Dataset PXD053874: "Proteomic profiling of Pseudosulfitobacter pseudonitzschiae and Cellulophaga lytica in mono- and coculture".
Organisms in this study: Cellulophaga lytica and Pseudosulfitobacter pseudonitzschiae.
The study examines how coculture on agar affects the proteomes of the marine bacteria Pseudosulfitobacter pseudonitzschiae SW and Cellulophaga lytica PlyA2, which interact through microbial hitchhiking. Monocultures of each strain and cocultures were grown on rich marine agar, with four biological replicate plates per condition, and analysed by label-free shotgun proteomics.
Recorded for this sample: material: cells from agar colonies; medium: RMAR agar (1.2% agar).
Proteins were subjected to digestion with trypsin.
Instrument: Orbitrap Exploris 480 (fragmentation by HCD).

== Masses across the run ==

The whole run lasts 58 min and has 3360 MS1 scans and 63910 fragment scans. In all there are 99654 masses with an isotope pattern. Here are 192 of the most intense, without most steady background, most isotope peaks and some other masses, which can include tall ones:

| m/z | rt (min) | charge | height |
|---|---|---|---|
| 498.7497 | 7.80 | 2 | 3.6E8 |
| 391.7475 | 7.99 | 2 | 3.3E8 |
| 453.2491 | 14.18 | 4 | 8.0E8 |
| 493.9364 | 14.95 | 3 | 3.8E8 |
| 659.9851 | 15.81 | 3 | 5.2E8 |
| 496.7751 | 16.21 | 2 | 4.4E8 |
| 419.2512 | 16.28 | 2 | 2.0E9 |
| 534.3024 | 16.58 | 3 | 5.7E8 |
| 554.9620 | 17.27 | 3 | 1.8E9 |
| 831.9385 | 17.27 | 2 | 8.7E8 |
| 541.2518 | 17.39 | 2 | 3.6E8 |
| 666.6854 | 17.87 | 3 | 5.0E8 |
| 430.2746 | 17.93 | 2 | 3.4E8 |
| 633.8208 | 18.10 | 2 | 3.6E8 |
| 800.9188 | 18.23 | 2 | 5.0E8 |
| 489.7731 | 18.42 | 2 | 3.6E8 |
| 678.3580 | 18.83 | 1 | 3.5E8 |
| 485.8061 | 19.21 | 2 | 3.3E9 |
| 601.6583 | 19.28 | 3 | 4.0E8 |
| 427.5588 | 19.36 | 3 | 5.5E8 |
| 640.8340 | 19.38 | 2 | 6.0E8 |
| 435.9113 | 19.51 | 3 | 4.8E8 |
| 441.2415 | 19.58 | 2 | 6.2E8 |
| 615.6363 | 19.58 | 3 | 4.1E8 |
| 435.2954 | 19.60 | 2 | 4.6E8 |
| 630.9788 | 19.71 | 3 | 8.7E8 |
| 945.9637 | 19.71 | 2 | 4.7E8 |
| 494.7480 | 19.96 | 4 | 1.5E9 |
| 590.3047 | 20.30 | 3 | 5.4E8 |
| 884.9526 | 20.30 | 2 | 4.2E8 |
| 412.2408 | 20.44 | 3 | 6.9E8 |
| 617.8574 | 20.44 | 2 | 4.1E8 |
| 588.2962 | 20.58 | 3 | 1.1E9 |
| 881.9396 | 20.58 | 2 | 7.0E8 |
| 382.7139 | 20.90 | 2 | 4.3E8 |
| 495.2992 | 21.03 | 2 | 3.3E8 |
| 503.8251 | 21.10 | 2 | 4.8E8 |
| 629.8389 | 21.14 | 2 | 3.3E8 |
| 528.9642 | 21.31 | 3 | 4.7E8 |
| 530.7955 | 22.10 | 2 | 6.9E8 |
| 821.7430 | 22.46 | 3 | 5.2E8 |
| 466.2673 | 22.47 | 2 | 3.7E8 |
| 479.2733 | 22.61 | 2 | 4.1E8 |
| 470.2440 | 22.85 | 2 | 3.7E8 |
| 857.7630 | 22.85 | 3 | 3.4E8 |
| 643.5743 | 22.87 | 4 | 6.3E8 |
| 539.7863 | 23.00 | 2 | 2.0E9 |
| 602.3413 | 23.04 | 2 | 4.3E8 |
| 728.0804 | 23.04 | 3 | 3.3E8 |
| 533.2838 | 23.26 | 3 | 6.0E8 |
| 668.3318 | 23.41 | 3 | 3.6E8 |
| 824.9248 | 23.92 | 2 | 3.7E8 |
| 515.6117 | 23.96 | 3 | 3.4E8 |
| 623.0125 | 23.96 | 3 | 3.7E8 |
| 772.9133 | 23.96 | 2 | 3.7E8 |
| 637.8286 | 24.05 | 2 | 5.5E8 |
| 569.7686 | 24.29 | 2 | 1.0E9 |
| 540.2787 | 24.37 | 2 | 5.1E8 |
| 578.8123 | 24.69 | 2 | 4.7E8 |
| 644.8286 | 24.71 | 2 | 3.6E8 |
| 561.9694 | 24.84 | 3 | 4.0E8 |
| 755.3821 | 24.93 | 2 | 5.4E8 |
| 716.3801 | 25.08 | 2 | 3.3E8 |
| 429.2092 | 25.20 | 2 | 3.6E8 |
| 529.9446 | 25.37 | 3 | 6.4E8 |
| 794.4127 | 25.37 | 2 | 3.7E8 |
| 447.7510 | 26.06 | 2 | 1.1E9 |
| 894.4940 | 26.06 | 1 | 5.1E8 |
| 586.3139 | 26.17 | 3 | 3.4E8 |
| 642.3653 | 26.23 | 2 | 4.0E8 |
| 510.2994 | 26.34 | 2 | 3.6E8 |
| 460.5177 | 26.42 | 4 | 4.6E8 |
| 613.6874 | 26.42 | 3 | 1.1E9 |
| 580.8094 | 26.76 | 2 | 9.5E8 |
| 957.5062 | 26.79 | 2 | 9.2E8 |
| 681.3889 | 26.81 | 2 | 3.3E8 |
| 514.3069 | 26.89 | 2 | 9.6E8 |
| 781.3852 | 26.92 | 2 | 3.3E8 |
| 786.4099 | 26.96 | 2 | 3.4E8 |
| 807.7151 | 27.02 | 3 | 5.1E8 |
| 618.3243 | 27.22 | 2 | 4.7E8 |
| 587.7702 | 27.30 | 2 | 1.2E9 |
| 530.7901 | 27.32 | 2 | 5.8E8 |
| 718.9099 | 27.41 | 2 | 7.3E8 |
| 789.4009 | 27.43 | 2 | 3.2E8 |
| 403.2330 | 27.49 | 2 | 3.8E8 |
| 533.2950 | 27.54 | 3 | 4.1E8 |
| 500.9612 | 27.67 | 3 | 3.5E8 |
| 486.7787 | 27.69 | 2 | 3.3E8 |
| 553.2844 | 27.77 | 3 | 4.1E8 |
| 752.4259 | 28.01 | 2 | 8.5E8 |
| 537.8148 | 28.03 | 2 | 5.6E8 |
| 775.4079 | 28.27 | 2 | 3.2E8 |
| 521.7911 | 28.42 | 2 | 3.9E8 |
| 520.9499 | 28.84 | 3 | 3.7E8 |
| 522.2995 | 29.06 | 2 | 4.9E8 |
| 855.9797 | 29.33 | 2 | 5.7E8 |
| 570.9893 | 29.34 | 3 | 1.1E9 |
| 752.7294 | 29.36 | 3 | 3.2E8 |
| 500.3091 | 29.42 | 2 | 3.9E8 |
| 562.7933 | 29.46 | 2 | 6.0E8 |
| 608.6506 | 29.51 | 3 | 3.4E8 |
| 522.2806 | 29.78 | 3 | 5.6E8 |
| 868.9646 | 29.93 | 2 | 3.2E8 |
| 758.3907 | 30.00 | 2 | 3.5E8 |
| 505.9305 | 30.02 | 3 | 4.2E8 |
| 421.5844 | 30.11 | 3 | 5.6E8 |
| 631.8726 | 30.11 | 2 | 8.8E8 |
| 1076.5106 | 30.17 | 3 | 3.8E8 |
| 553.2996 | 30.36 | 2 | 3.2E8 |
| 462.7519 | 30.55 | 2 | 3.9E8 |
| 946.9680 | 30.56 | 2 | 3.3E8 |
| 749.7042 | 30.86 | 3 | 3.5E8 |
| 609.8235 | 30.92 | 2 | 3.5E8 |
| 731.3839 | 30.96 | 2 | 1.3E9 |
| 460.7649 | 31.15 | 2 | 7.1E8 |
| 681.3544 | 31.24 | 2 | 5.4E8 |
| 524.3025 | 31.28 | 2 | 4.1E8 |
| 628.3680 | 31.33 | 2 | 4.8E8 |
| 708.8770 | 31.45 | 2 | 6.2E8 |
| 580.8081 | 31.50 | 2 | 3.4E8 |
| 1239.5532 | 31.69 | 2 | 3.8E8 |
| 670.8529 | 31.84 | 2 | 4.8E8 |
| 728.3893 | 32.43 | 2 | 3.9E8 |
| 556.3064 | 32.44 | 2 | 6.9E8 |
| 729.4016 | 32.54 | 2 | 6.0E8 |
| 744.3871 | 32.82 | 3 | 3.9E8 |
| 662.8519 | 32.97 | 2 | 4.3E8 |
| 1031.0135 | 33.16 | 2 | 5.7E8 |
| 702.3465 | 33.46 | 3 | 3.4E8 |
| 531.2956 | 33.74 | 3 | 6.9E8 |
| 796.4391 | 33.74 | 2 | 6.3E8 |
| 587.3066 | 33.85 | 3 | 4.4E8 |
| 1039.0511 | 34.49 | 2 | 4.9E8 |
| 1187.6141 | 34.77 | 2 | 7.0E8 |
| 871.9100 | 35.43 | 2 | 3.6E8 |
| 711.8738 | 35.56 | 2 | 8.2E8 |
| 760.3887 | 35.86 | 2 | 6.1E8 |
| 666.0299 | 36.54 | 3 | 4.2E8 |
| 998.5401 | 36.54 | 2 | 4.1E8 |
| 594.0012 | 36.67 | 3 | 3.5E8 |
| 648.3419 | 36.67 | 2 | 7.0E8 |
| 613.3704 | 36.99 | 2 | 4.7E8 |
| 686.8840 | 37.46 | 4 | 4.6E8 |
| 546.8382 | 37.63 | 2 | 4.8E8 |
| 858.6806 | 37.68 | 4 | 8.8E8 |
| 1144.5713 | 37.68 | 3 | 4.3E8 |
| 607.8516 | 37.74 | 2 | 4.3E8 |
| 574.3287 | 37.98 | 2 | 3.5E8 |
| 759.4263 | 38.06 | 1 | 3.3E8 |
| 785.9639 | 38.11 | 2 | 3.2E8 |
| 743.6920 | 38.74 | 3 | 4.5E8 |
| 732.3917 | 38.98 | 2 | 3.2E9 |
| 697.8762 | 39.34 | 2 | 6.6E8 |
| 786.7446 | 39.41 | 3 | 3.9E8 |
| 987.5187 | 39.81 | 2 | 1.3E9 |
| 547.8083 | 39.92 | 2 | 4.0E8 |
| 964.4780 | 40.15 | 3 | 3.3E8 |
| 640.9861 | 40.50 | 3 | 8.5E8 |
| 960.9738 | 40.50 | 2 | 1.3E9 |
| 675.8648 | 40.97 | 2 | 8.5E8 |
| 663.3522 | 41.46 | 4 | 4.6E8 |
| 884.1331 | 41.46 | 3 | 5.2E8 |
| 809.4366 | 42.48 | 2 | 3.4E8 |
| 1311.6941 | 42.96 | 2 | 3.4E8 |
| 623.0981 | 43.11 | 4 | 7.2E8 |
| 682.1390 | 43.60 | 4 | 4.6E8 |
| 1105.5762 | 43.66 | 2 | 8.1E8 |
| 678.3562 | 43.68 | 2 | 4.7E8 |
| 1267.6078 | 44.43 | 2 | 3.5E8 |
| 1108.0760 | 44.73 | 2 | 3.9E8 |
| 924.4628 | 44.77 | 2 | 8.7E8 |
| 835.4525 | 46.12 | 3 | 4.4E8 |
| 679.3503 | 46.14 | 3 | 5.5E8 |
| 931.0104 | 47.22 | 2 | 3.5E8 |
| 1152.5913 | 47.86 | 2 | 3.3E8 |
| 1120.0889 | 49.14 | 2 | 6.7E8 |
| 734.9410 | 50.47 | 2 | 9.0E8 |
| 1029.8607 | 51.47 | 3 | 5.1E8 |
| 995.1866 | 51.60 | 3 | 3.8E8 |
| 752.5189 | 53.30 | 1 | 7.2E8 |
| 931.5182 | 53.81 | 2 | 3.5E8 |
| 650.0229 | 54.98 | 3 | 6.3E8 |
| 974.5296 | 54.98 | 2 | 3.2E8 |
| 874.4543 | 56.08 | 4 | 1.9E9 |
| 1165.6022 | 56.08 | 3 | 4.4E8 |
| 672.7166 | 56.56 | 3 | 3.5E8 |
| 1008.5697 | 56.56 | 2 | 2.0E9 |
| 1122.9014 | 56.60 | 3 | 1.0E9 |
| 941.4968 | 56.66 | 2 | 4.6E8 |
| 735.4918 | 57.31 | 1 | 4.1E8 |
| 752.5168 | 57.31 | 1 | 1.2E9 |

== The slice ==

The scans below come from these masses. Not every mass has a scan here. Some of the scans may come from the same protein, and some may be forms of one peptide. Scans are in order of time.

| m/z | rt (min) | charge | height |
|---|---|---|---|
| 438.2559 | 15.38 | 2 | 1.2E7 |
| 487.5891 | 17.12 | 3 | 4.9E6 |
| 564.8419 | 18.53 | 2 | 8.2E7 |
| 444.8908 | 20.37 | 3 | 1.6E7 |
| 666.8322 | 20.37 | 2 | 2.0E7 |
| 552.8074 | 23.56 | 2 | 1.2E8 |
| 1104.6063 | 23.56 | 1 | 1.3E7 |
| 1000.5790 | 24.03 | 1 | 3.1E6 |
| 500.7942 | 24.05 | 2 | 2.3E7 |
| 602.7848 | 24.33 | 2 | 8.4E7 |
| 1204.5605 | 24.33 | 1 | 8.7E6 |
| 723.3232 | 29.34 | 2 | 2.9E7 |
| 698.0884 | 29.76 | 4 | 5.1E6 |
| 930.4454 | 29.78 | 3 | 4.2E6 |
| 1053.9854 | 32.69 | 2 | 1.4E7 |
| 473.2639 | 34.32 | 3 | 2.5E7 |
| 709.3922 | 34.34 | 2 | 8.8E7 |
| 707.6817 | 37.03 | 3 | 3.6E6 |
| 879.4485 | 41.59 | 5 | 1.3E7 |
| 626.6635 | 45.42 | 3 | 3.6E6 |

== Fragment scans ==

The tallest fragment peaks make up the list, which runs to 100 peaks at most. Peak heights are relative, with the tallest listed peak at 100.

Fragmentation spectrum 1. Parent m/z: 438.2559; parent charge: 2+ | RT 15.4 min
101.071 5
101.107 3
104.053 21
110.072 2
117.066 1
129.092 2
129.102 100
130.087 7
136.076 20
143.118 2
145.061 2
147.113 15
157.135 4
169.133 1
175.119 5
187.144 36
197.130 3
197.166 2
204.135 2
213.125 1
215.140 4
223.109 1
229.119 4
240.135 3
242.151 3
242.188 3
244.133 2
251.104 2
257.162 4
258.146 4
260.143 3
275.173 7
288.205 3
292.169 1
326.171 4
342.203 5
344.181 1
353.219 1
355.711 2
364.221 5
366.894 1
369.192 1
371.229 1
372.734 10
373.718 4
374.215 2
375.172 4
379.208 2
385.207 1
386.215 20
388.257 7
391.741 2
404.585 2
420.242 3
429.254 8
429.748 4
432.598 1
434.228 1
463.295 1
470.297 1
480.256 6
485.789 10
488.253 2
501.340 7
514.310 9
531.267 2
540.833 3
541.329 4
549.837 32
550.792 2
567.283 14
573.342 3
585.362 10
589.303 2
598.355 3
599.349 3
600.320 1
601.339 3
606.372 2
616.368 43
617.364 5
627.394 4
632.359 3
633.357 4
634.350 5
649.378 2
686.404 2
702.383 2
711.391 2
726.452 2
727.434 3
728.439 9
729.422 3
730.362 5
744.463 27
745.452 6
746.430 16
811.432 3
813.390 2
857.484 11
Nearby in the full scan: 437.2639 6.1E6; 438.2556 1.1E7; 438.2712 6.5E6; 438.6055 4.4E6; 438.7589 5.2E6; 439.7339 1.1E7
Fragment assignments: 147.113 is y1 +K, 275.173 is y2 +Q, 388.257 is y3 +L, 501.340 is y4 +L, 616.368 is y5 +D, 744.463 is y6 +K, 372.734 is y6++, 260.143 is b2 +MK, 375.172 is b3 +D, 488.253 is b4 +L, 601.339 is b5 +L, 129.102 is y1-H2O, 130.087 is y1-NH3, 257.162 is y2-H2O, 258.146 is y2-NH3, 371.229 is y3-NH3, 598.355 is y5-H2O, 726.452 is y6-H2O, 727.434 is y6-NH3, 364.221 is y6-NH3++, 292.169 is b5-H2O++, 711.391 is b6-H2O, 573.342 is a5, 429.254 is precursor-H2O++, 429.748 is precursor-NH3++, 342.203 is internal DLL, 470.297 is internal KDLL, 101.071 is immonium Q, 101.107 is immonium K, 104.053 is immonium M
ID: MKDLLQK [0.99]
Source protein: Glu/Leu/Phe/Val dehydrogenase (Celly_2037, F0RDU8)
Probably mixed in: TIKIETIKPNR, charge 3, m/z 438.27; its peaks: 175.119 is y1, 215.140 is b2, 386.215 is y3, 514.310 is y4, 585.362 is b5, 627.394 is y5, 728.439 is y6, 857.484 is y7

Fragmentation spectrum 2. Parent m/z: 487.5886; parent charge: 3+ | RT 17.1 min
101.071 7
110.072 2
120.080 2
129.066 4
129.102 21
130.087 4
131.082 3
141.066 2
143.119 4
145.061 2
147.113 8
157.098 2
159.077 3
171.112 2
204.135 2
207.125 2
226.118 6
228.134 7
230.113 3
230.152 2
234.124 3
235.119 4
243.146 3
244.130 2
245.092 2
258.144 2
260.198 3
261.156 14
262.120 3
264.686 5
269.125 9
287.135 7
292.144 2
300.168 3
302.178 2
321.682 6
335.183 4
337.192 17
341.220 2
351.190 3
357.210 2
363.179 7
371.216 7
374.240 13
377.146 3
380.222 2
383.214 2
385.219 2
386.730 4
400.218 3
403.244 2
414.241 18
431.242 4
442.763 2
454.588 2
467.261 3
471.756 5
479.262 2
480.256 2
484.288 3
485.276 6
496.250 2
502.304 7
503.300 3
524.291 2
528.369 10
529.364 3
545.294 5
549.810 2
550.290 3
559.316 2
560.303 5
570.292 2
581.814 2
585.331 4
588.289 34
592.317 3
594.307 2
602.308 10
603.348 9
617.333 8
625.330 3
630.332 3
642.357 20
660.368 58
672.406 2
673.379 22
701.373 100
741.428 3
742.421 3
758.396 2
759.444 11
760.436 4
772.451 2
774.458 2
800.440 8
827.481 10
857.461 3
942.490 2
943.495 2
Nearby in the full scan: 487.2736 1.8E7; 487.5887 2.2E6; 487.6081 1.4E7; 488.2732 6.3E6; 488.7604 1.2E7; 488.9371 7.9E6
Fragment assignments: 147.113 is y1 +K, 528.369 is y4 +PRK, 264.686 is y4++, 827.481 is y7 +PSD, 414.241 is y7++, 942.490 is y8 +D, 471.756 is y8++, 545.294 is y9++ +F, 602.308 is y10++ +N, 145.061 is b2 +SG, 258.144 is b3 +I, 129.102 is y1-H2O, 130.087 is y1-NH3, 230.152 is a3, 120.080 is immonium F, 943.495 is y8 isotope
ID: SGINFDPSDPRKK [0.90]
Source protein: Glu/Leu/Phe/Val dehydrogenase (Celly_2037, F0RDU8)

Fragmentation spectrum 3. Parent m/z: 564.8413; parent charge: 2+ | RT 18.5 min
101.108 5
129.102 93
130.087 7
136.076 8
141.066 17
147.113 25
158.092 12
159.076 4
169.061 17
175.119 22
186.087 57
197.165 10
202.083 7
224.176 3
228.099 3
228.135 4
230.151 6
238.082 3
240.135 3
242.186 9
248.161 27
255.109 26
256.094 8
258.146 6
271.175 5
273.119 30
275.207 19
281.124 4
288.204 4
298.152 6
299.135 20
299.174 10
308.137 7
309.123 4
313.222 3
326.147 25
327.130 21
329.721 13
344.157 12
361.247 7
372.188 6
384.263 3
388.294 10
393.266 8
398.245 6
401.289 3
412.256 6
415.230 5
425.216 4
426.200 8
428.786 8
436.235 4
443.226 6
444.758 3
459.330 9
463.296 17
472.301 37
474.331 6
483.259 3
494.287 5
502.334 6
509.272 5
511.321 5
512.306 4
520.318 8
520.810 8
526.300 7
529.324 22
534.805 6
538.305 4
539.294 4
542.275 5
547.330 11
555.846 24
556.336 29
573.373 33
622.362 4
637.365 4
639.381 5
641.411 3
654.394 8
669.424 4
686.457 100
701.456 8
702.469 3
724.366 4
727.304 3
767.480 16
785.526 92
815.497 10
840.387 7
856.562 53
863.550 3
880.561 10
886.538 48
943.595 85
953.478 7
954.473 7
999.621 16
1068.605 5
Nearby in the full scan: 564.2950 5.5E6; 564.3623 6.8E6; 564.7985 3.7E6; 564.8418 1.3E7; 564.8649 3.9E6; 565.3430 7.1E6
Fragment assignments: 147.113 is y1 +K, 275.207 is y2 +K, 388.294 is y3 +L, 459.330 is y4 +A, 573.373 is y5 +N, 686.457 is y6 +L, 785.526 is y7 +V, 393.266 is y7++, 856.562 is y8 +A, 428.786 is y8++, 943.595 is y9 +S, 472.301 is y9++, 529.324 is y10++ +N, 186.087 is b2 +AN, 273.119 is b3 +S, 344.157 is b4 +A, 443.226 is b5 +V, 129.102 is y1-H2O, 130.087 is y1-NH3, 669.424 is y6-NH3, 463.296 is y9-H2O++, 520.318 is y10-H2O++, 520.810 is y10-NH3++, 169.061 is b2-NH3, 255.109 is b3-H2O, 256.094 is b3-NH3, 326.147 is b4-H2O, 327.130 is b4-NH3, 425.216 is b5-H2O, 426.200 is b5-NH3, 724.366 is b8-NH3, 158.092 is a2, 415.230 is a5, 141.066 is internal SA-H2O, 159.076 is internal SA, 202.083 is internal NS, 228.135 is internal LN, 240.135 is internal SAV-H2O, 258.146 is internal SAV, 299.174 is internal LNA, 372.188 is internal NSAV, 412.256 is internal LNAL, 101.108 is immonium K
ID: ANSAVLNALKK [0.99]
Source protein: Periplasmic chaperone PpiD (Celly_0796, F0RCF1)
Probably mixed in: KIANGGILITK, charge 2, m/z 564.36; its peaks: 242.186 is b2, 248.161 is y2, 313.222 is b3, 361.247 is y3, 474.331 is y4, 654.394 is b7, 701.456 is y7, 767.480 is b8, 815.497 is y8, 880.561 is b9, 886.538 is y9, 999.621 is y10

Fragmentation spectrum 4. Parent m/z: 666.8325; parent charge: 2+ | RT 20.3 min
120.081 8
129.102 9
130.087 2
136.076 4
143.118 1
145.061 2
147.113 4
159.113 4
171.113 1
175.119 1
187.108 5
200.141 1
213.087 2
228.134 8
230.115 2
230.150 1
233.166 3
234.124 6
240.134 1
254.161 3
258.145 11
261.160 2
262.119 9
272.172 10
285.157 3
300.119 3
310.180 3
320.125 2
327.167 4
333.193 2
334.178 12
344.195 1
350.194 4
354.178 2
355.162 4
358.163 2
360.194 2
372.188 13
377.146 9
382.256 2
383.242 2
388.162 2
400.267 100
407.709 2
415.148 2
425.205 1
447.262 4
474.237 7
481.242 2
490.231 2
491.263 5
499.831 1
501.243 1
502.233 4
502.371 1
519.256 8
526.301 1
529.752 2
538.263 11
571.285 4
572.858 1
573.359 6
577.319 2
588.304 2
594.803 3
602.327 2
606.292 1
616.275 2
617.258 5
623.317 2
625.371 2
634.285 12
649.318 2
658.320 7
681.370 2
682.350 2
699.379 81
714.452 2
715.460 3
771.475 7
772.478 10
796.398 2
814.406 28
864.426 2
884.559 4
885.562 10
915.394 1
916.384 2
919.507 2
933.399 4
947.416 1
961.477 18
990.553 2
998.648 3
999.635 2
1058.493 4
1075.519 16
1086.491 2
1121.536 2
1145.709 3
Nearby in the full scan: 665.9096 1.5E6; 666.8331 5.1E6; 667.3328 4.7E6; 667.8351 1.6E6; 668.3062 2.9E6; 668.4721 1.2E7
Compared with scan 2, the neutral mass is about 128.09 Da lighter. Shared peaks include scan 2's b2, b3 and y1. Shifted by that mass, divided by the ion's charge: scan 2's y4 to 400.267 (y3 here), y7 to 699.379 (y6 here), y7++ to 350.194 (y6++ here), y8 to 814.406 (y7 here), y8++ to 407.709 (y7++ here).
Fragment assignments: 147.113 is y1 +K, 400.267 is y3 +PR, 602.327 is y5 +SD, 699.379 is y6 +P, 350.194 is y6++, 814.406 is y7 +D, 407.709 is y7++, 961.477 is y8 +F, 481.242 is y8++, 1075.519 is y9 +N, 538.263 is y9++, 594.803 is y10++ +I, 623.317 is y11++ +G, 145.061 is b2 +SG, 258.145 is b3 +I, 372.188 is b4 +N, 519.256 is b5 +F, 634.285 is b6 +D, 933.399 is b9 +PSD, 129.102 is y1-H2O, 130.087 is y1-NH3, 382.256 is y3-H2O, 383.242 is y3-NH3, 681.370 is y6-H2O, 682.350 is y6-NH3, 796.398 is y7-H2O, 1058.493 is y9-NH3, 529.752 is y9-NH3++, 240.134 is b3-H2O, 354.178 is b4-H2O, 355.162 is b4-NH3, 501.243 is b5-H2O, 502.233 is b5-NH3, 616.275 is b6-H2O, 617.258 is b6-NH3, 915.394 is b9-H2O, 230.150 is a3, 344.195 is a4, 491.263 is a5, 606.292 is a6, 658.320 is precursor-NH3++, 143.118 is internal GI-CO, 171.113 is internal GI, 200.141 is internal IN-CO, 213.087 is internal DP, 228.134 is internal IN, 234.124 is internal NF-CO, 254.161 is internal PR, 262.119 is internal NF, 285.157 is internal GIN, 300.119 is internal DPS, 377.146 is internal NFD, 415.148 is internal DPSD, 490.231 is internal INFD, 120.081 is immonium F
ID: SGINFDPSDPRK [0.99]
Source protein: Glu/Leu/Phe/Val dehydrogenase (Celly_2037, F0RDU8)
Probably mixed in: SVFIIGPDKKVK, charge 2, m/z 665.91; its peaks: 187.108 is b2, 334.178 is b3, 447.262 is b4, 502.371 is y4, 714.452 is y6, 771.475 is y7, 884.559 is y8

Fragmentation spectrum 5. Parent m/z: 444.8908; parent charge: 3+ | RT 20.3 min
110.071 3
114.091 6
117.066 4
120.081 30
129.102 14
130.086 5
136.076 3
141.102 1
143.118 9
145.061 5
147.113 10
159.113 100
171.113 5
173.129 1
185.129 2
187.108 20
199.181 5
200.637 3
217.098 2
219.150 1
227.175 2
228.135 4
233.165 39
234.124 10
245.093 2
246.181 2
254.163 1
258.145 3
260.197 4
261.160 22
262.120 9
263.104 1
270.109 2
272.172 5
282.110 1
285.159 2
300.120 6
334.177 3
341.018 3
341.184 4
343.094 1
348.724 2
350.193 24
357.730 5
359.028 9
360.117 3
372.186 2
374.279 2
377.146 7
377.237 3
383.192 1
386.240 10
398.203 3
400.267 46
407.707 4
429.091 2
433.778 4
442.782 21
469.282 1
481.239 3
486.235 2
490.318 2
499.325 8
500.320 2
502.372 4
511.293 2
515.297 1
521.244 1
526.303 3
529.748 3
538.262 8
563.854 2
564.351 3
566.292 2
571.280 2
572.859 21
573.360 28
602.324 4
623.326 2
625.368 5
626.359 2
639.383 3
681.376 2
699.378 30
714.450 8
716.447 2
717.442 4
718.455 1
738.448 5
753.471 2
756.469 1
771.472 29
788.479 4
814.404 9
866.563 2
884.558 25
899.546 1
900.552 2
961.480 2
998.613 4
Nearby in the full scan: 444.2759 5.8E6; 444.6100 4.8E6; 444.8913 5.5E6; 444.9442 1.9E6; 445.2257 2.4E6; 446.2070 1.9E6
Same neutral mass as scan 4, in a different charge state and at about the same time. Shared peaks include that scan's y5, y6, y6++, y7, y7++, y8, y8++ and y9++.
Fragment assignments: 147.113 is y1 +K, 400.267 is y3 +PR, 200.637 is y3++, 515.297 is y4 +D, 602.324 is y5 +S, 699.378 is y6 +P, 350.193 is y6++, 814.404 is y7 +D, 407.707 is y7++, 961.480 is y8 +F, 481.239 is y8++, 538.262 is y9++ +N, 145.061 is b2 +SG, 258.145 is b3 +I, 372.186 is b4 +N, 129.102 is y1-H2O, 130.086 is y1-NH3, 341.184 is y6-H2O++, 529.748 is y9-NH3++, 117.066 is a2, 282.110 is internal DPS-H2O, 300.120 is internal DPS, 377.146 is internal NFD, 120.081 is immonium F
ID: SGINFDPSDPRK [0.99]
Source protein: Glu/Leu/Phe/Val dehydrogenase (Celly_2037, F0RDU8)
Probably mixed in: SVFIIGPDKKVK, charge 3, m/z 444.28; its peaks: 187.108 is b2, 246.181 is y2, 334.177 is b3, 374.279 is y3, 502.372 is y4, 714.450 is y6, 771.472 is y7, 884.558 is y8

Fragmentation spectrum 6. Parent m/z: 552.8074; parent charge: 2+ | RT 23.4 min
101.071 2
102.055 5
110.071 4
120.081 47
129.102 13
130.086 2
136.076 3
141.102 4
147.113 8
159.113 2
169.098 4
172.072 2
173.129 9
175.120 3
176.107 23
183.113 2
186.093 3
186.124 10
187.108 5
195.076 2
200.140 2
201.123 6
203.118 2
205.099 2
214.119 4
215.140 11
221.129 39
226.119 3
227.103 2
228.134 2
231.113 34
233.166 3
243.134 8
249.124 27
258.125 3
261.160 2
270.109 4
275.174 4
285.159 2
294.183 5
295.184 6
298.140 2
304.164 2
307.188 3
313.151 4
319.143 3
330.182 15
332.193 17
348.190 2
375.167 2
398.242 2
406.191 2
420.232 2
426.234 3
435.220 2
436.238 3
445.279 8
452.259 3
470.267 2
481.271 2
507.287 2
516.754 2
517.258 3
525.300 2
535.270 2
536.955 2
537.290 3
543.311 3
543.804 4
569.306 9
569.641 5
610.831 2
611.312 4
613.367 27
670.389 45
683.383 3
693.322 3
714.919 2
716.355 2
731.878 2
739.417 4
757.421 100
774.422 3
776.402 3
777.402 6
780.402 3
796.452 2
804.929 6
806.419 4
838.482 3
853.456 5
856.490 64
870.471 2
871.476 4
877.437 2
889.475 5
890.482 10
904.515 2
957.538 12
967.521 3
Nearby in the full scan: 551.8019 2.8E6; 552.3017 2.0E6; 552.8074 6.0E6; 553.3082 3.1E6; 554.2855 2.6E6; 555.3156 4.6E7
Fragment assignments: 147.113 is y1 +K, 275.174 is y3 +GA, 332.193 is y4 +G, 445.279 is y5 +I, 613.367 is y7 +PA, 307.188 is y7++, 670.389 is y8 +G, 757.421 is y9 +S, 856.490 is y10 +V, 957.538 is y11 +T, 249.124 is b2 +FT, 348.190 is b3 +V, 435.220 is b4 +S, 129.102 is y1-H2O, 130.086 is y1-NH3, 200.140 is y2-H2O, 201.123 is y2-NH3, 739.417 is y9-H2O, 838.482 is y10-H2O, 420.232 is y10-NH3++, 470.267 is y11-H2O++, 231.113 is b2-H2O, 330.182 is b3-H2O, 221.129 is a2, 543.804 is precursor-H2O++, 141.102 is internal PA-CO, 159.113 is internal VS-CO, 169.098 is internal PA, 187.108 is internal VS, 226.119 is internal GPA, 228.134 is internal IGG, 313.151 is internal SGPA, 120.081 is immonium F
ID: FTVSGPAIGGAK [0.99]
Source protein: Glu/Leu/Phe/Val dehydrogenase (Celly_2037, F0RDU8)

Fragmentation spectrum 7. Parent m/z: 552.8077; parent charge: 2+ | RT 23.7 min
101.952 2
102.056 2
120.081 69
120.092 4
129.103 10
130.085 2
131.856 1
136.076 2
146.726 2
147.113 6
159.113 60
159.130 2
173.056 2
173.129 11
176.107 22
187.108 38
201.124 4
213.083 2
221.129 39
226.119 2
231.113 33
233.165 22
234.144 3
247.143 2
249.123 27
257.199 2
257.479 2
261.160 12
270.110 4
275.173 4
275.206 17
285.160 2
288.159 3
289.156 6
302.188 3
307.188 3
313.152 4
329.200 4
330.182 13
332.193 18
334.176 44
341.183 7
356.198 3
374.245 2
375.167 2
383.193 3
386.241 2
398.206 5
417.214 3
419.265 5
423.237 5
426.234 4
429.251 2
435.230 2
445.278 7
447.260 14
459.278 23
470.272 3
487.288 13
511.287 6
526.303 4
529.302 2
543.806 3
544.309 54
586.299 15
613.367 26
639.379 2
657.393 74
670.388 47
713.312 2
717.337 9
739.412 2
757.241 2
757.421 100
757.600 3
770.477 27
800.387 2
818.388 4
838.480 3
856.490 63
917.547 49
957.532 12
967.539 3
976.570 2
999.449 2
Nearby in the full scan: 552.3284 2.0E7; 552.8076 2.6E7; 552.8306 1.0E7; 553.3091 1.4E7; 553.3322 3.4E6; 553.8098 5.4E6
Same precursor as scan 6 and at about the same time. Recurring here: that scan's y4, y5, y7, y7++, y8, y9, y10 and y11.
Fragment assignments: 147.113 is y1 +K, 275.173 is y3 +GA, 332.193 is y4 +G, 445.278 is y5 +I, 613.367 is y7 +PA, 307.188 is y7++, 670.388 is y8 +G, 757.421 is y9 +S, 856.490 is y10 +V, 957.532 is y11 +T, 249.123 is b2 +FT, 129.103 is y1-H2O, 130.085 is y1-NH3, 201.124 is y2-NH3, 739.412 is y9-H2O, 838.480 is y10-H2O, 470.272 is y11-H2O++, 231.113 is b2-H2O, 330.182 is b3-H2O, 417.214 is b4-H2O, 221.129 is a2, 543.806 is precursor-H2O++, 226.119 is internal GPA, 313.152 is internal SGPA, 341.183 is internal VSGP, 120.081 is immonium F
ID: FTVSGPAIGGAK [0.99]
Source protein: Glu/Leu/Phe/Val dehydrogenase (Celly_2037, F0RDU8)
Probably mixed in: SVFIIGPDKK, charge 2, m/z 552.33; its peaks: 187.108 is b2, 275.206 is y2, 334.176 is b3, 447.260 is b4, 487.288 is y4, 544.309 is y5, 657.393 is y6, 770.477 is y7, 917.547 is y8

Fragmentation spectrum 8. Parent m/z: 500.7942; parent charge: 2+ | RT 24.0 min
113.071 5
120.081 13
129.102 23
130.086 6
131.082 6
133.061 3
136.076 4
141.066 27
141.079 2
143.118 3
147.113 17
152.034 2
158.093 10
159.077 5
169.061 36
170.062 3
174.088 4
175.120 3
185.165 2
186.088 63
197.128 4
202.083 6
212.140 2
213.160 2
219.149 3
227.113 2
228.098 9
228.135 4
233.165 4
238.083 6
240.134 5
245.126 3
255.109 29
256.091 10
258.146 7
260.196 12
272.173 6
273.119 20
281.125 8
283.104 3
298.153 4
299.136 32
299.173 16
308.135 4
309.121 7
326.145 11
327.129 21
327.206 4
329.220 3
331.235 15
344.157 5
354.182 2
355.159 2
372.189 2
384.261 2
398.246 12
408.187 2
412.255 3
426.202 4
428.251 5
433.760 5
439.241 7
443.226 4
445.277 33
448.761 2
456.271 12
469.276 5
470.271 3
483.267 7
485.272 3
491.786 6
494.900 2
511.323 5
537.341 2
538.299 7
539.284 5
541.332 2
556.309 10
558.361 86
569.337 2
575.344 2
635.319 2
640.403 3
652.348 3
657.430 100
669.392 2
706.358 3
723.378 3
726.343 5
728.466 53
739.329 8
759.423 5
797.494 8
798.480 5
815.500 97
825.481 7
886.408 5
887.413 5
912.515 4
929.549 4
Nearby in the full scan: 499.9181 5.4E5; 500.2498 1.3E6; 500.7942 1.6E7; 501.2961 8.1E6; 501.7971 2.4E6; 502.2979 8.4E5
Against scan 3, this peptide measures about 128.09 Da lighter. The peaks in common include scan 3's b2, b3, b4, b5 and y1. Moved by the same mass: scan 3's y3 to 260.196 (y2 here), y4 to 331.235 (y3 here), y5 to 445.277 (y4 here), y6 to 558.361 (y5 here), y7 to 657.430 (y6 here).
Fragment assignments: 147.113 is y1 +K, 260.196 is y2 +L, 331.235 is y3 +A, 445.277 is y4 +N, 558.361 is y5 +L, 657.430 is y6 +V, 329.220 is y6++, 728.466 is y7 +A, 815.500 is y8 +S, 929.549 is y9 +N, 186.088 is b2 +AN, 273.119 is b3 +S, 344.157 is b4 +A, 443.226 is b5 +V, 556.309 is b6 +L, 129.102 is y1-H2O, 130.086 is y1-NH3, 428.251 is y4-NH3, 541.332 is y5-NH3, 640.403 is y6-NH3, 797.494 is y8-H2O, 798.480 is y8-NH3, 912.515 is y9-NH3, 456.271 is y9-H2O++, 169.061 is b2-NH3, 255.109 is b3-H2O, 256.091 is b3-NH3, 326.145 is b4-H2O, 327.129 is b4-NH3, 426.202 is b5-NH3, 538.299 is b6-H2O, 539.284 is b6-NH3, 652.348 is b7-H2O, 723.378 is b8-H2O, 158.093 is a2, 245.126 is a3, 491.786 is precursor-H2O++, 131.082 is internal SA-CO, 141.066 is internal SA-H2O, 159.077 is internal SA, 174.088 is internal NS-CO, 185.165 is internal VL-CO, 202.083 is internal NS, 213.160 is internal VL, 228.135 is internal LN, 240.134 is internal SAV-H2O, 258.146 is internal SAV, 299.173 is internal LNA, 372.189 is internal NSAV, 412.255 is internal LNAL, 170.062 is b2-NH3 isotope
ID: ANSAVLNALK [0.99]
Source protein: Periplasmic chaperone PpiD (Celly_0796, F0RCF1)

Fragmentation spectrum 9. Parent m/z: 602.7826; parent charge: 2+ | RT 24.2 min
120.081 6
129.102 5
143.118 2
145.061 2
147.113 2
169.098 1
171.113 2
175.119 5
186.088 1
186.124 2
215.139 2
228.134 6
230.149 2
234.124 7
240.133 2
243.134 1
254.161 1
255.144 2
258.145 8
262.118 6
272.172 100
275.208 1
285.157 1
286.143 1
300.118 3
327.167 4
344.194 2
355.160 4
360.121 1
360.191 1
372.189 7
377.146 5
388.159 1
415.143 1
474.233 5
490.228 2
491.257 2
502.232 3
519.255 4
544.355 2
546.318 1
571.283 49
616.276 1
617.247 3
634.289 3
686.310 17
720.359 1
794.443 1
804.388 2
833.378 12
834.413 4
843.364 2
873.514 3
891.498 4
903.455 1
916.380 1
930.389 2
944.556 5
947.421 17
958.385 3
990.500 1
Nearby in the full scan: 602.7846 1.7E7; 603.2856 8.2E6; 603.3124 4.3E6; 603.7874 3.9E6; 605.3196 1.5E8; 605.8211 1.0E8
Relative to scan 4, this peptide measures about 128.10 Da lighter. Recurring here: that scan's b2, b3, b4, b5 and b6. Moved by the same mass, divided by the ion's charge: that scan's y3 to 272.172 (y2 here), y5 to 474.233 (y4 here), y6 to 571.283 (y5 here), y6++ to 286.143 (y5++ here), y7 to 686.310 (y6 here).
Fragment assignments: 175.119 is y1 +R, 272.172 is y2 +P, 474.233 is y4 +SD, 571.283 is y5 +P, 286.143 is y5++, 686.310 is y6 +D, 833.378 is y7 +F, 947.421 is y8 +N, 145.061 is b2 +SG, 258.145 is b3 +I, 372.189 is b4 +N, 519.255 is b5 +F, 634.289 is b6 +D, 254.161 is y2-H2O, 255.144 is y2-NH3, 930.389 is y8-NH3, 240.133 is b3-H2O, 355.160 is b4-NH3, 502.232 is b5-NH3, 616.276 is b6-H2O, 230.149 is a3, 344.194 is a4, 491.257 is a5, 143.118 is internal GI-CO, 171.113 is internal GI, 228.134 is internal IN, 285.157 is internal GIN, 300.118 is internal DPS, 377.146 is internal NFD, 415.143 is internal DPSD, 490.228 is internal INFD, 120.081 is immonium F
ID: SGINFDPSDPR [0.99]
Source protein: Glu/Leu/Phe/Val dehydrogenase (Celly_2037, F0RDU8)
Probably mixed in: NFADTIGIAKR, charge 2, m/z 603.34; its peaks: 262.118 is b2, 544.355 is y5, 873.514 is y8, 903.455 is b9, 944.556 is y9

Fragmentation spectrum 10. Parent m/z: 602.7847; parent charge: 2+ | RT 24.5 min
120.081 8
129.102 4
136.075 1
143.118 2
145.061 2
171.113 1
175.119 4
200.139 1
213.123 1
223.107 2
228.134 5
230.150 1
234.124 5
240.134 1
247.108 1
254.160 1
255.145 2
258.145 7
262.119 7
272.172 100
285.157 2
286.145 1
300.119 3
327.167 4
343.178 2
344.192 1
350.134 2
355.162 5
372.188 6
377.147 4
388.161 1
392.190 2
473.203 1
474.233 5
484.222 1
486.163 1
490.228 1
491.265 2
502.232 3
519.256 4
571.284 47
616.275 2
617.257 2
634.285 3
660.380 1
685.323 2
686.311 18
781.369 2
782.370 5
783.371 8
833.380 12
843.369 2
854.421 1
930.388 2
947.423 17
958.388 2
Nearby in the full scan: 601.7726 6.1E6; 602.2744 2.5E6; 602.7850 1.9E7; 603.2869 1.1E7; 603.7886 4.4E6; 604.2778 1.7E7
The same precursor as scan 9 and at about the same time. The peaks in common include scan 9's y1, y2, y4, y5, y5++, y6, y7 and y8.
Fragment assignments: 175.119 is y1 +R, 272.172 is y2 +P, 474.233 is y4 +SD, 571.284 is y5 +P, 286.145 is y5++, 686.311 is y6 +D, 833.380 is y7 +F, 947.423 is y8 +N, 145.061 is b2 +SG, 258.145 is b3 +I, 372.188 is b4 +N, 519.256 is b5 +F, 634.285 is b6 +D, 254.160 is y2-H2O, 255.145 is y2-NH3, 930.388 is y8-NH3, 240.134 is b3-H2O, 355.162 is b4-NH3, 502.232 is b5-NH3, 616.275 is b6-H2O, 617.257 is b6-NH3, 230.150 is a3, 344.192 is a4, 491.265 is a5, 143.118 is internal GI-CO, 171.113 is internal GI, 200.139 is internal IN-CO, 228.134 is internal IN, 234.124 is internal NF-CO, 262.119 is internal NF, 285.157 is internal GIN, 300.119 is internal DPS, 377.147 is internal NFD, 490.228 is internal INFD, 120.081 is immonium F
ID: SGINFDPSDPR [0.99]
Source protein: Glu/Leu/Phe/Val dehydrogenase (Celly_2037, F0RDU8)

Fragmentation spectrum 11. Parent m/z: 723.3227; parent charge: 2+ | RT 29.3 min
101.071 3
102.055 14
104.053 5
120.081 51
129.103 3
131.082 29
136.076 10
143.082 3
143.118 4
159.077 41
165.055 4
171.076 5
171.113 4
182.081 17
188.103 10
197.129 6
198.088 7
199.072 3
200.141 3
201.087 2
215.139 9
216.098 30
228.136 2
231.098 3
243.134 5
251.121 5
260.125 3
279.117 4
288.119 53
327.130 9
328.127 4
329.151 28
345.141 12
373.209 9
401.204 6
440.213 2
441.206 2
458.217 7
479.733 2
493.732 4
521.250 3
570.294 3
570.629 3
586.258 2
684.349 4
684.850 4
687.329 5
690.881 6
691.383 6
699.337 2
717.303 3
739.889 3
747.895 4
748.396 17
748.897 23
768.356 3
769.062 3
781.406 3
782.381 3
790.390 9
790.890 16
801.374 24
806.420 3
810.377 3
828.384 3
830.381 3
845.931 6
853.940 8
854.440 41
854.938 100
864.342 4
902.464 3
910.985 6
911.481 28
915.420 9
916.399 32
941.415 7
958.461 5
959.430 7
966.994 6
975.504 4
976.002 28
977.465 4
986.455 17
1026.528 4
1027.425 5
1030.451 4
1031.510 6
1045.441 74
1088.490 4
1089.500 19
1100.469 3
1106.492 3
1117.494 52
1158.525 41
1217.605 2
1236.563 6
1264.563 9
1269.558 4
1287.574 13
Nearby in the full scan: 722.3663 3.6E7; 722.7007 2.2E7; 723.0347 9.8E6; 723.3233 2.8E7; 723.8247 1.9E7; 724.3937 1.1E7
Fragment assignments: 182.081 is y1 +Y, 329.151 is y2 +F, 687.329 is y5 +RAM, 801.374 is y6 +N, 916.399 is y7 +D, 1045.441 is y8 +E, 1158.525 is y9 +I, 1287.574 is y10 +E, 159.077 is b2 +SA, 288.119 is b3 +E, 401.204 is b4 +I, 915.420 is b8, 458.217 is b8++, 986.455 is b9 +A, 493.732 is b9++, 1117.494 is b10 +M, 1264.563 is b11 +F, 1027.425 is y8-H2O, 1269.558 is y10-H2O, 1100.469 is b10-NH3, 131.082 is a2, 260.125 is a3, 373.209 is a4, 958.461 is a9, 1089.500 is a10, 1236.563 is a11, 201.087 is internal AE, 215.139 is internal EI-CO, 243.134 is internal EI, 251.121 is internal MF-CO, 279.117 is internal MF, 102.055 is immonium E, 104.053 is immonium M, 120.081 is immonium F, 136.076 is immonium Y
ID: SAEIEDNRAMFY [0.99]
Source protein: Periplasmic chaperone PpiD (Celly_0796, F0RCF1)

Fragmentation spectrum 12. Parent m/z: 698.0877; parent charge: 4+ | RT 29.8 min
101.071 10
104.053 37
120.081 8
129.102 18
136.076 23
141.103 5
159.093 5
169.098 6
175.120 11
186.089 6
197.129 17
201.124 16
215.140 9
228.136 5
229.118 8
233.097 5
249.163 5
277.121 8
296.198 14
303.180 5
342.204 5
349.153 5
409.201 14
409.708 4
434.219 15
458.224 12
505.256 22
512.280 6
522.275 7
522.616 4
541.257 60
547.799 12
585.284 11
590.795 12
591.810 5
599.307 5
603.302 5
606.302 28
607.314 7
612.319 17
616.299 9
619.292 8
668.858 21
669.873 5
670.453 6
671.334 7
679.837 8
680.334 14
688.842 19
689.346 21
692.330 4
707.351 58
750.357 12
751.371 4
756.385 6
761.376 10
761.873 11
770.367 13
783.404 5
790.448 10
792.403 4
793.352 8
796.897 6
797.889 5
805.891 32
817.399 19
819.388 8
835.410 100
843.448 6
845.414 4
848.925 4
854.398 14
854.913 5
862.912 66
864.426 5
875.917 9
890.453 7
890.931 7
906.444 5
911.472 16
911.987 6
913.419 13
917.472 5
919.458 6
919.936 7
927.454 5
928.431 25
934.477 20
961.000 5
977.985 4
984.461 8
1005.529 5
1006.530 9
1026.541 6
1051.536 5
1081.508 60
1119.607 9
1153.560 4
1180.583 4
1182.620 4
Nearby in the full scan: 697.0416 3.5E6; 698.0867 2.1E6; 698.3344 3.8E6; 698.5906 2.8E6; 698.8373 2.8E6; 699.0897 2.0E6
Fragment assignments: 175.120 is y1 +R, 303.180 is y2 +Q, 434.219 is y3 +M, 505.256 is y4 +A, 606.302 is y5 +T, 707.351 is y6 +T, 835.410 is y7 +Q, 934.477 is y8 +V, 458.224 is b4, 911.472 is b8, 688.842 is b12++, 770.367 is b13++ +Y, 805.891 is b14++ +A, 862.912 is b15++ +N, 928.431 is b16++ +M, 619.292 is b16+++, 689.346 is y6-H2O, 817.399 is y7-H2O, 409.201 is y7-H2O++, 679.837 is b12-H2O++, 680.334 is b12-NH3++, 761.376 is b13-H2O++, 854.398 is b15-NH3++, 141.103 is internal AP-CO, 169.098 is internal AP, 186.089 is internal AN, 201.124 is internal LD-CO, 228.136 is internal VQ, 229.118 is internal LD, 349.153 is internal YAN, 101.071 is immonium Q, 104.053 is immonium M, 136.076 is immonium Y, 761.873 is b13-H2O++ isotope
ID: KEEAPKLDNYSTYANMVQTTAMQR [0.99]
Source protein: Periplasmic chaperone PpiD (Celly_0796, F0RCF1)

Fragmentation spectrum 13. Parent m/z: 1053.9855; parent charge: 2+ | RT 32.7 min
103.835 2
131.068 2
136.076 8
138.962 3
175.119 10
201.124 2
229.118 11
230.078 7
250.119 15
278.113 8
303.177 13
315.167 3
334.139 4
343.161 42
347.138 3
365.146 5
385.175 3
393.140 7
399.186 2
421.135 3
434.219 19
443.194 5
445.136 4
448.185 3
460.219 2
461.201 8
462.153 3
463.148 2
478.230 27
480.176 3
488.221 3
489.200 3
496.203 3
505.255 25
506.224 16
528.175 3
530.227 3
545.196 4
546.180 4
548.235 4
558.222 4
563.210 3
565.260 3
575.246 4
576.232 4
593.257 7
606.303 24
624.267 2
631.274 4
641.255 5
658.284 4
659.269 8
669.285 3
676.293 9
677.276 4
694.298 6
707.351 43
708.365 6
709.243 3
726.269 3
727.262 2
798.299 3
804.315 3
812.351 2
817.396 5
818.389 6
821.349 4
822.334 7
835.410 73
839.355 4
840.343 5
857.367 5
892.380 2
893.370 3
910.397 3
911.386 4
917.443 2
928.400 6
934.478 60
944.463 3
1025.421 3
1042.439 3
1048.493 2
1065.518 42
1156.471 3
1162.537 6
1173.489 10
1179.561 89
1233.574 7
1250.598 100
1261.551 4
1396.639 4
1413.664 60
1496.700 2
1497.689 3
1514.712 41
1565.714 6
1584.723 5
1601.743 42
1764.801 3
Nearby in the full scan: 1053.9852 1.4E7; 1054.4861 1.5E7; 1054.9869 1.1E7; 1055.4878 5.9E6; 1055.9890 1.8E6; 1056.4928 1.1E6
Relative to scan 12, this peptide measures about 682.37 Da lighter. Shared peaks include that scan's y1, y2, y3, y4, y5, y6, y7 and y8.
Fragment assignments: 175.119 is y1 +R, 303.177 is y2 +Q, 434.219 is y3 +M, 505.255 is y4 +A, 606.303 is y5 +T, 707.351 is y6 +T, 835.410 is y7 +Q, 934.478 is y8 +V, 1065.518 is y9 +M, 1179.561 is y10 +N, 1250.598 is y11 +A, 1413.664 is y12 +Y, 1514.712 is y13 +T, 1601.743 is y14 +S, 1764.801 is y15 +Y, 229.118 is b2 +LD, 343.161 is b3 +N, 506.224 is b4 +Y, 593.257 is b5 +S, 694.298 is b6 +T, 857.367 is b7 +Y, 928.400 is b8 +A, 1042.439 is b9 +N, 1173.489 is b10 +M, 817.396 is y7-H2O, 818.389 is y7-NH3, 917.443 is y8-NH3, 1048.493 is y9-NH3, 1162.537 is y10-NH3, 1233.574 is y11-NH3, 1396.639 is y12-NH3, 1496.700 is y13-H2O, 1497.689 is y13-NH3, 489.200 is b4-NH3, 575.246 is b5-H2O, 576.232 is b5-NH3, 676.293 is b6-H2O, 677.276 is b6-NH3, 839.355 is b7-H2O, 840.343 is b7-NH3, 910.397 is b8-H2O, 911.386 is b8-NH3, 1025.421 is b9-NH3, 1156.471 is b10-NH3, 201.124 is a2, 315.167 is a3, 478.230 is a4, 565.260 is a5, 230.078 is internal DN, 250.119 is internal NY-CO, 278.113 is internal NY, 347.138 is internal NYS-H2O, 365.146 is internal NYS, 393.140 is internal DNY, 460.219 is internal MVQT, 480.176 is internal DNYS, 136.076 is immonium Y
ID: LDNYSTYANMVQTTAMQR [0.99]
Source protein: Periplasmic chaperone PpiD (Celly_0796, F0RCF1)

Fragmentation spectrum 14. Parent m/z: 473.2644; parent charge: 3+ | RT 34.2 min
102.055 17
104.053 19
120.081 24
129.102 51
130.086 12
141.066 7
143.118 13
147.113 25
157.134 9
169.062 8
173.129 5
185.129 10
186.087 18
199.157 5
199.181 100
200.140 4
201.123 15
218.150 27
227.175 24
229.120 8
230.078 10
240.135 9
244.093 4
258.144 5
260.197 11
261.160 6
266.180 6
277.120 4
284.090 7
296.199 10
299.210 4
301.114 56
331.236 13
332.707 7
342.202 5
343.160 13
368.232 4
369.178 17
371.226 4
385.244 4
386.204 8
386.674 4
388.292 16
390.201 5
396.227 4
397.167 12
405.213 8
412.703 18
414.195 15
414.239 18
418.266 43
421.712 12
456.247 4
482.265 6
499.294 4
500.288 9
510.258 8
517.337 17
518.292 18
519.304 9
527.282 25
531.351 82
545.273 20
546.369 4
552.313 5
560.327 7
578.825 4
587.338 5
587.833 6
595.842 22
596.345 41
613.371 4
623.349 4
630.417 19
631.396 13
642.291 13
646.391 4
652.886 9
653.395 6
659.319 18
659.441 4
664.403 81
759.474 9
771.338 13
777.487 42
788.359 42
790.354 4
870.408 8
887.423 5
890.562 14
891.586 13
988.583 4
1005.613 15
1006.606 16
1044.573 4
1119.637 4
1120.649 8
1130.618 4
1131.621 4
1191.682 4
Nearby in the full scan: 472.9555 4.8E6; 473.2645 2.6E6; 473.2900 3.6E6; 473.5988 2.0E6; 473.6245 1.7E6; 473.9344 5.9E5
Fragment assignments: 147.113 is y1 +K, 218.150 is y2 +A, 331.236 is y3 +L, 418.266 is y4 +S, 531.351 is y5 +L, 266.180 is y5++, 630.417 is y6 +V, 759.474 is y7 +E, 299.210 is b3 +KGL, 414.239 is b4 +D, 545.273 is b5 +M, 659.319 is b6 +N, 788.359 is b7 +E, 887.423 is b8 +V, 129.102 is y1-H2O, 130.086 is y1-NH3, 200.140 is y2-H2O, 201.123 is y2-NH3, 371.226 is y7-H2O++, 396.227 is b4-H2O, 642.291 is b6-NH3, 771.338 is b7-NH3, 870.408 is b8-NH3, 342.202 is internal EVL, 343.160 is internal NEV, 385.244 is internal LSLA, 456.247 is internal NEVL, 102.055 is immonium E, 104.053 is immonium M
ID: KGLDMNEVLSLAK [0.99]
Source protein: Glu/Leu/Phe/Val dehydrogenase (Celly_2037, F0RDU8)
Probably mixed in: LIANDLIFEKLK, charge 3, m/z 472.96; its peaks: 227.175 is b2, 260.197 is y2, 388.292 is y3, 517.337 is y4, 527.282 is b5, 664.403 is y5, 777.487 is y6, 1119.637 is y9

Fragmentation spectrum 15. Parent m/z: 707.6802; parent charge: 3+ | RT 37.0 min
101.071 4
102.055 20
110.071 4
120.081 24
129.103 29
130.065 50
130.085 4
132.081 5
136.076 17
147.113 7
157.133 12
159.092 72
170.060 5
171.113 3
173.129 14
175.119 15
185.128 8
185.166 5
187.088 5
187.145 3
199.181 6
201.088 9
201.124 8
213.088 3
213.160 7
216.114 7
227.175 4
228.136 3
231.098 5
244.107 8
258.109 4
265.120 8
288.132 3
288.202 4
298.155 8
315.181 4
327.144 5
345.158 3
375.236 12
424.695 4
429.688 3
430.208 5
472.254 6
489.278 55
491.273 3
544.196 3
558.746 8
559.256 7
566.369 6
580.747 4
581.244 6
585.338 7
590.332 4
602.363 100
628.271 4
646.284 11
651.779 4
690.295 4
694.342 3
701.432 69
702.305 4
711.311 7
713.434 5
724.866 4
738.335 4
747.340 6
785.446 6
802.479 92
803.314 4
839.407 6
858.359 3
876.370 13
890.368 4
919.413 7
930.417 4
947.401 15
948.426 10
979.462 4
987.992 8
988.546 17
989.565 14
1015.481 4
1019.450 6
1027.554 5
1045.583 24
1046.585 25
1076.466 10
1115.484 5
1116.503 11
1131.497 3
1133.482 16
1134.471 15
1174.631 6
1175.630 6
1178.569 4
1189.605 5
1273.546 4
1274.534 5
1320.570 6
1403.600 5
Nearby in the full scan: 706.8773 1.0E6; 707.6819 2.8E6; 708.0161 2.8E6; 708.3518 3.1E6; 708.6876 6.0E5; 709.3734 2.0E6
Fragment assignments: 175.119 is y1 +R, 288.202 is y2 +L, 375.236 is y3 +S, 489.278 is y4 +N, 602.363 is y5 +I, 701.432 is y6 +V, 802.479 is y7 +T, 988.546 is y8 +W, 1045.583 is y9 +G, 1174.631 is y10 +E, 315.181 is b2 +WK, 430.208 is b3 +D, 646.284 is b5 +SE, 747.340 is b6 +T, 876.370 is b7 +E, 947.401 is b8 +A, 1076.466 is b9 +E, 1133.482 is b10 +G, 472.254 is y4-NH3, 585.338 is y5-NH3, 785.446 is y7-NH3, 1027.554 is y9-H2O, 298.155 is b2-NH3, 628.271 is b5-H2O, 858.359 is b7-H2O, 429.688 is b7-H2O++, 1115.484 is b10-H2O, 651.779 is b11-NH3++, 1403.600 is b12-NH3, 702.305 is b12-NH3++, 919.413 is a8, 173.129 is internal TV-CO, 185.166 is internal VI-CO, 201.088 is internal EA, 201.124 is internal TV, 213.088 is internal ET-H2O, 213.160 is internal VI, 216.114 is internal GW-CO, 228.136 is internal IN, 231.098 is internal ET, 244.107 is internal GW, 258.109 is internal AEG, 288.132 is internal WT, 327.144 is internal GWT-H2O, 345.158 is internal GWT, 102.055 is immonium E, 159.092 is immonium W, 1046.585 is y9 isotope, 1175.630 is y10 isotope
ID: WKDSETEAEGWTVINSLR [0.99]
Source protein: Glu/Leu/Phe/Val dehydrogenase (Celly_2037, F0RDU8)

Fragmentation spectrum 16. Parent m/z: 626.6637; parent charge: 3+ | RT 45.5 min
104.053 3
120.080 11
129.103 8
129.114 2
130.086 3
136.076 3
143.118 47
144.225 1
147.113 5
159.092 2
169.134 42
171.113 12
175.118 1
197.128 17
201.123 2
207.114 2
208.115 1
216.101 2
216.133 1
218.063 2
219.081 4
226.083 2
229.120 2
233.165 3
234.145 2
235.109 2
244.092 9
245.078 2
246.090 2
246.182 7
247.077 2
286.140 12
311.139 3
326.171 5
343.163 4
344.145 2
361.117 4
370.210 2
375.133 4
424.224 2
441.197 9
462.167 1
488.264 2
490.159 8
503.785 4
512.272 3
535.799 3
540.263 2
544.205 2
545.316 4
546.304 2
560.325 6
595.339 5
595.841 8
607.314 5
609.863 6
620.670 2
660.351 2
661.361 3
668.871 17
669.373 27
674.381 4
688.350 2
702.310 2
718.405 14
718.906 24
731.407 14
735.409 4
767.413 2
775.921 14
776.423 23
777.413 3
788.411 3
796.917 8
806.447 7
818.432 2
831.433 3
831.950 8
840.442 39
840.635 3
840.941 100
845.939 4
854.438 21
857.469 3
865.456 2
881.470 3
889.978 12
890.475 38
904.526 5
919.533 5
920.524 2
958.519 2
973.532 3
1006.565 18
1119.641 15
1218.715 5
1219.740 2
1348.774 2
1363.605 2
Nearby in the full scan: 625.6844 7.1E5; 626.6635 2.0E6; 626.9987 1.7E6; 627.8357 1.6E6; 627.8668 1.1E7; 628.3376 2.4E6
Fragment assignments: 147.113 is y1 +K, 246.182 is y2 +V, 607.314 is y5 +TME, 735.409 is y6 +K, 806.447 is y7 +A, 919.533 is y8 +L, 1006.565 is y9 +S, 503.785 is y9++, 1119.641 is y10 +L, 560.325 is y10++, 1218.715 is y11 +V, 609.863 is y11++, 674.381 is y12++ +E, 731.407 is y13++ +N, 796.917 is y14++ +M, 854.438 is y15++ +D, 171.113 is b2 +GL, 286.140 is b3 +D, 129.103 is y1-H2O, 130.086 is y1-NH3, 788.411 is y14-NH3++, 143.118 is a2, 343.163 is internal NEV, 361.117 is internal DMN, 375.133 is internal MNE, 490.159 is internal DMNE, 104.053 is immonium M
ID: GLDMNEVLSLAKTMEVK [0.99]
Source protein: Glu/Leu/Phe/Val dehydrogenase (Celly_2037, F0RDU8)

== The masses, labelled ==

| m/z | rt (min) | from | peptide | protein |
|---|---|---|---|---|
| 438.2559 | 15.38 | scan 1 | MKDLLQK | Glu/Leu/Phe/Val dehydrogenase (F0RDU8) |
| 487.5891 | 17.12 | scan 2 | SGINFDPSDPRKK | Glu/Leu/Phe/Val dehydrogenase (F0RDU8) |
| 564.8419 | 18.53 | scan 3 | ANSAVLNALKK | Periplasmic chaperone PpiD (F0RCF1) |
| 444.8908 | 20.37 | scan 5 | SGINFDPSDPRK | Glu/Leu/Phe/Val dehydrogenase (F0RDU8) |
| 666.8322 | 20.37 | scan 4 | SGINFDPSDPRK | Glu/Leu/Phe/Val dehydrogenase (F0RDU8) |
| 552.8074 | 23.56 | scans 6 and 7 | FTVSGPAIGGAK | Glu/Leu/Phe/Val dehydrogenase (F0RDU8) |
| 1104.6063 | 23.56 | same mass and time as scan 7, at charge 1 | FTVSGPAIGGAK | Glu/Leu/Phe/Val dehydrogenase (F0RDU8) |
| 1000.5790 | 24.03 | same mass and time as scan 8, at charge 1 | ANSAVLNALK | Periplasmic chaperone PpiD (F0RCF1) |
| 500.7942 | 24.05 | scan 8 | ANSAVLNALK | Periplasmic chaperone PpiD (F0RCF1) |
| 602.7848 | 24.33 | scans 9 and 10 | SGINFDPSDPR | Glu/Leu/Phe/Val dehydrogenase (F0RDU8) |
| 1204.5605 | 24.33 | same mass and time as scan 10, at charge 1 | SGINFDPSDPR | Glu/Leu/Phe/Val dehydrogenase (F0RDU8) |
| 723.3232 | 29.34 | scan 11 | SAEIEDNRAMFY | Periplasmic chaperone PpiD (F0RCF1) |
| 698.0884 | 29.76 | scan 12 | KEEAPKLDNYSTYANMVQTTAMQR | Periplasmic chaperone PpiD (F0RCF1) |
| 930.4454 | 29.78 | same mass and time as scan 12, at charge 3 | KEEAPKLDNYSTYANMVQTTAMQR | Periplasmic chaperone PpiD (F0RCF1) |
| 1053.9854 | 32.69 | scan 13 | LDNYSTYANMVQTTAMQR | Periplasmic chaperone PpiD (F0RCF1) |
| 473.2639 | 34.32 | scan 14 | KGLDMNEVLSLAK | Glu/Leu/Phe/Val dehydrogenase (F0RDU8) |
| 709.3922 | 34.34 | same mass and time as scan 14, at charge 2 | KGLDMNEVLSLAK | Glu/Leu/Phe/Val dehydrogenase (F0RDU8) |
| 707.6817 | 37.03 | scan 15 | WKDSETEAEGWTVINSLR | Glu/Leu/Phe/Val dehydrogenase (F0RDU8) |
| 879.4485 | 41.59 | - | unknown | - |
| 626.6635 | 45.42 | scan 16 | GLDMNEVLSLAKTMEVK | Glu/Leu/Phe/Val dehydrogenase (F0RDU8) |

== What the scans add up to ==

- Scans 1, 2, 4, 5, 6, 7, 9, 10, 14, 15 and 16: 8 peptides of Glu/Leu/Phe/Val dehydrogenase (Celly_2037, F0RDU8). These scans cover residues 1-7, 19-36 and 48-90 of its 408 residues.
- Scans 3, 8, 11, 12 and 13: 5 peptides of Periplasmic chaperone PpiD (Celly_0796, F0RCF1). These scans cover residues 654-700 of its 700 residues.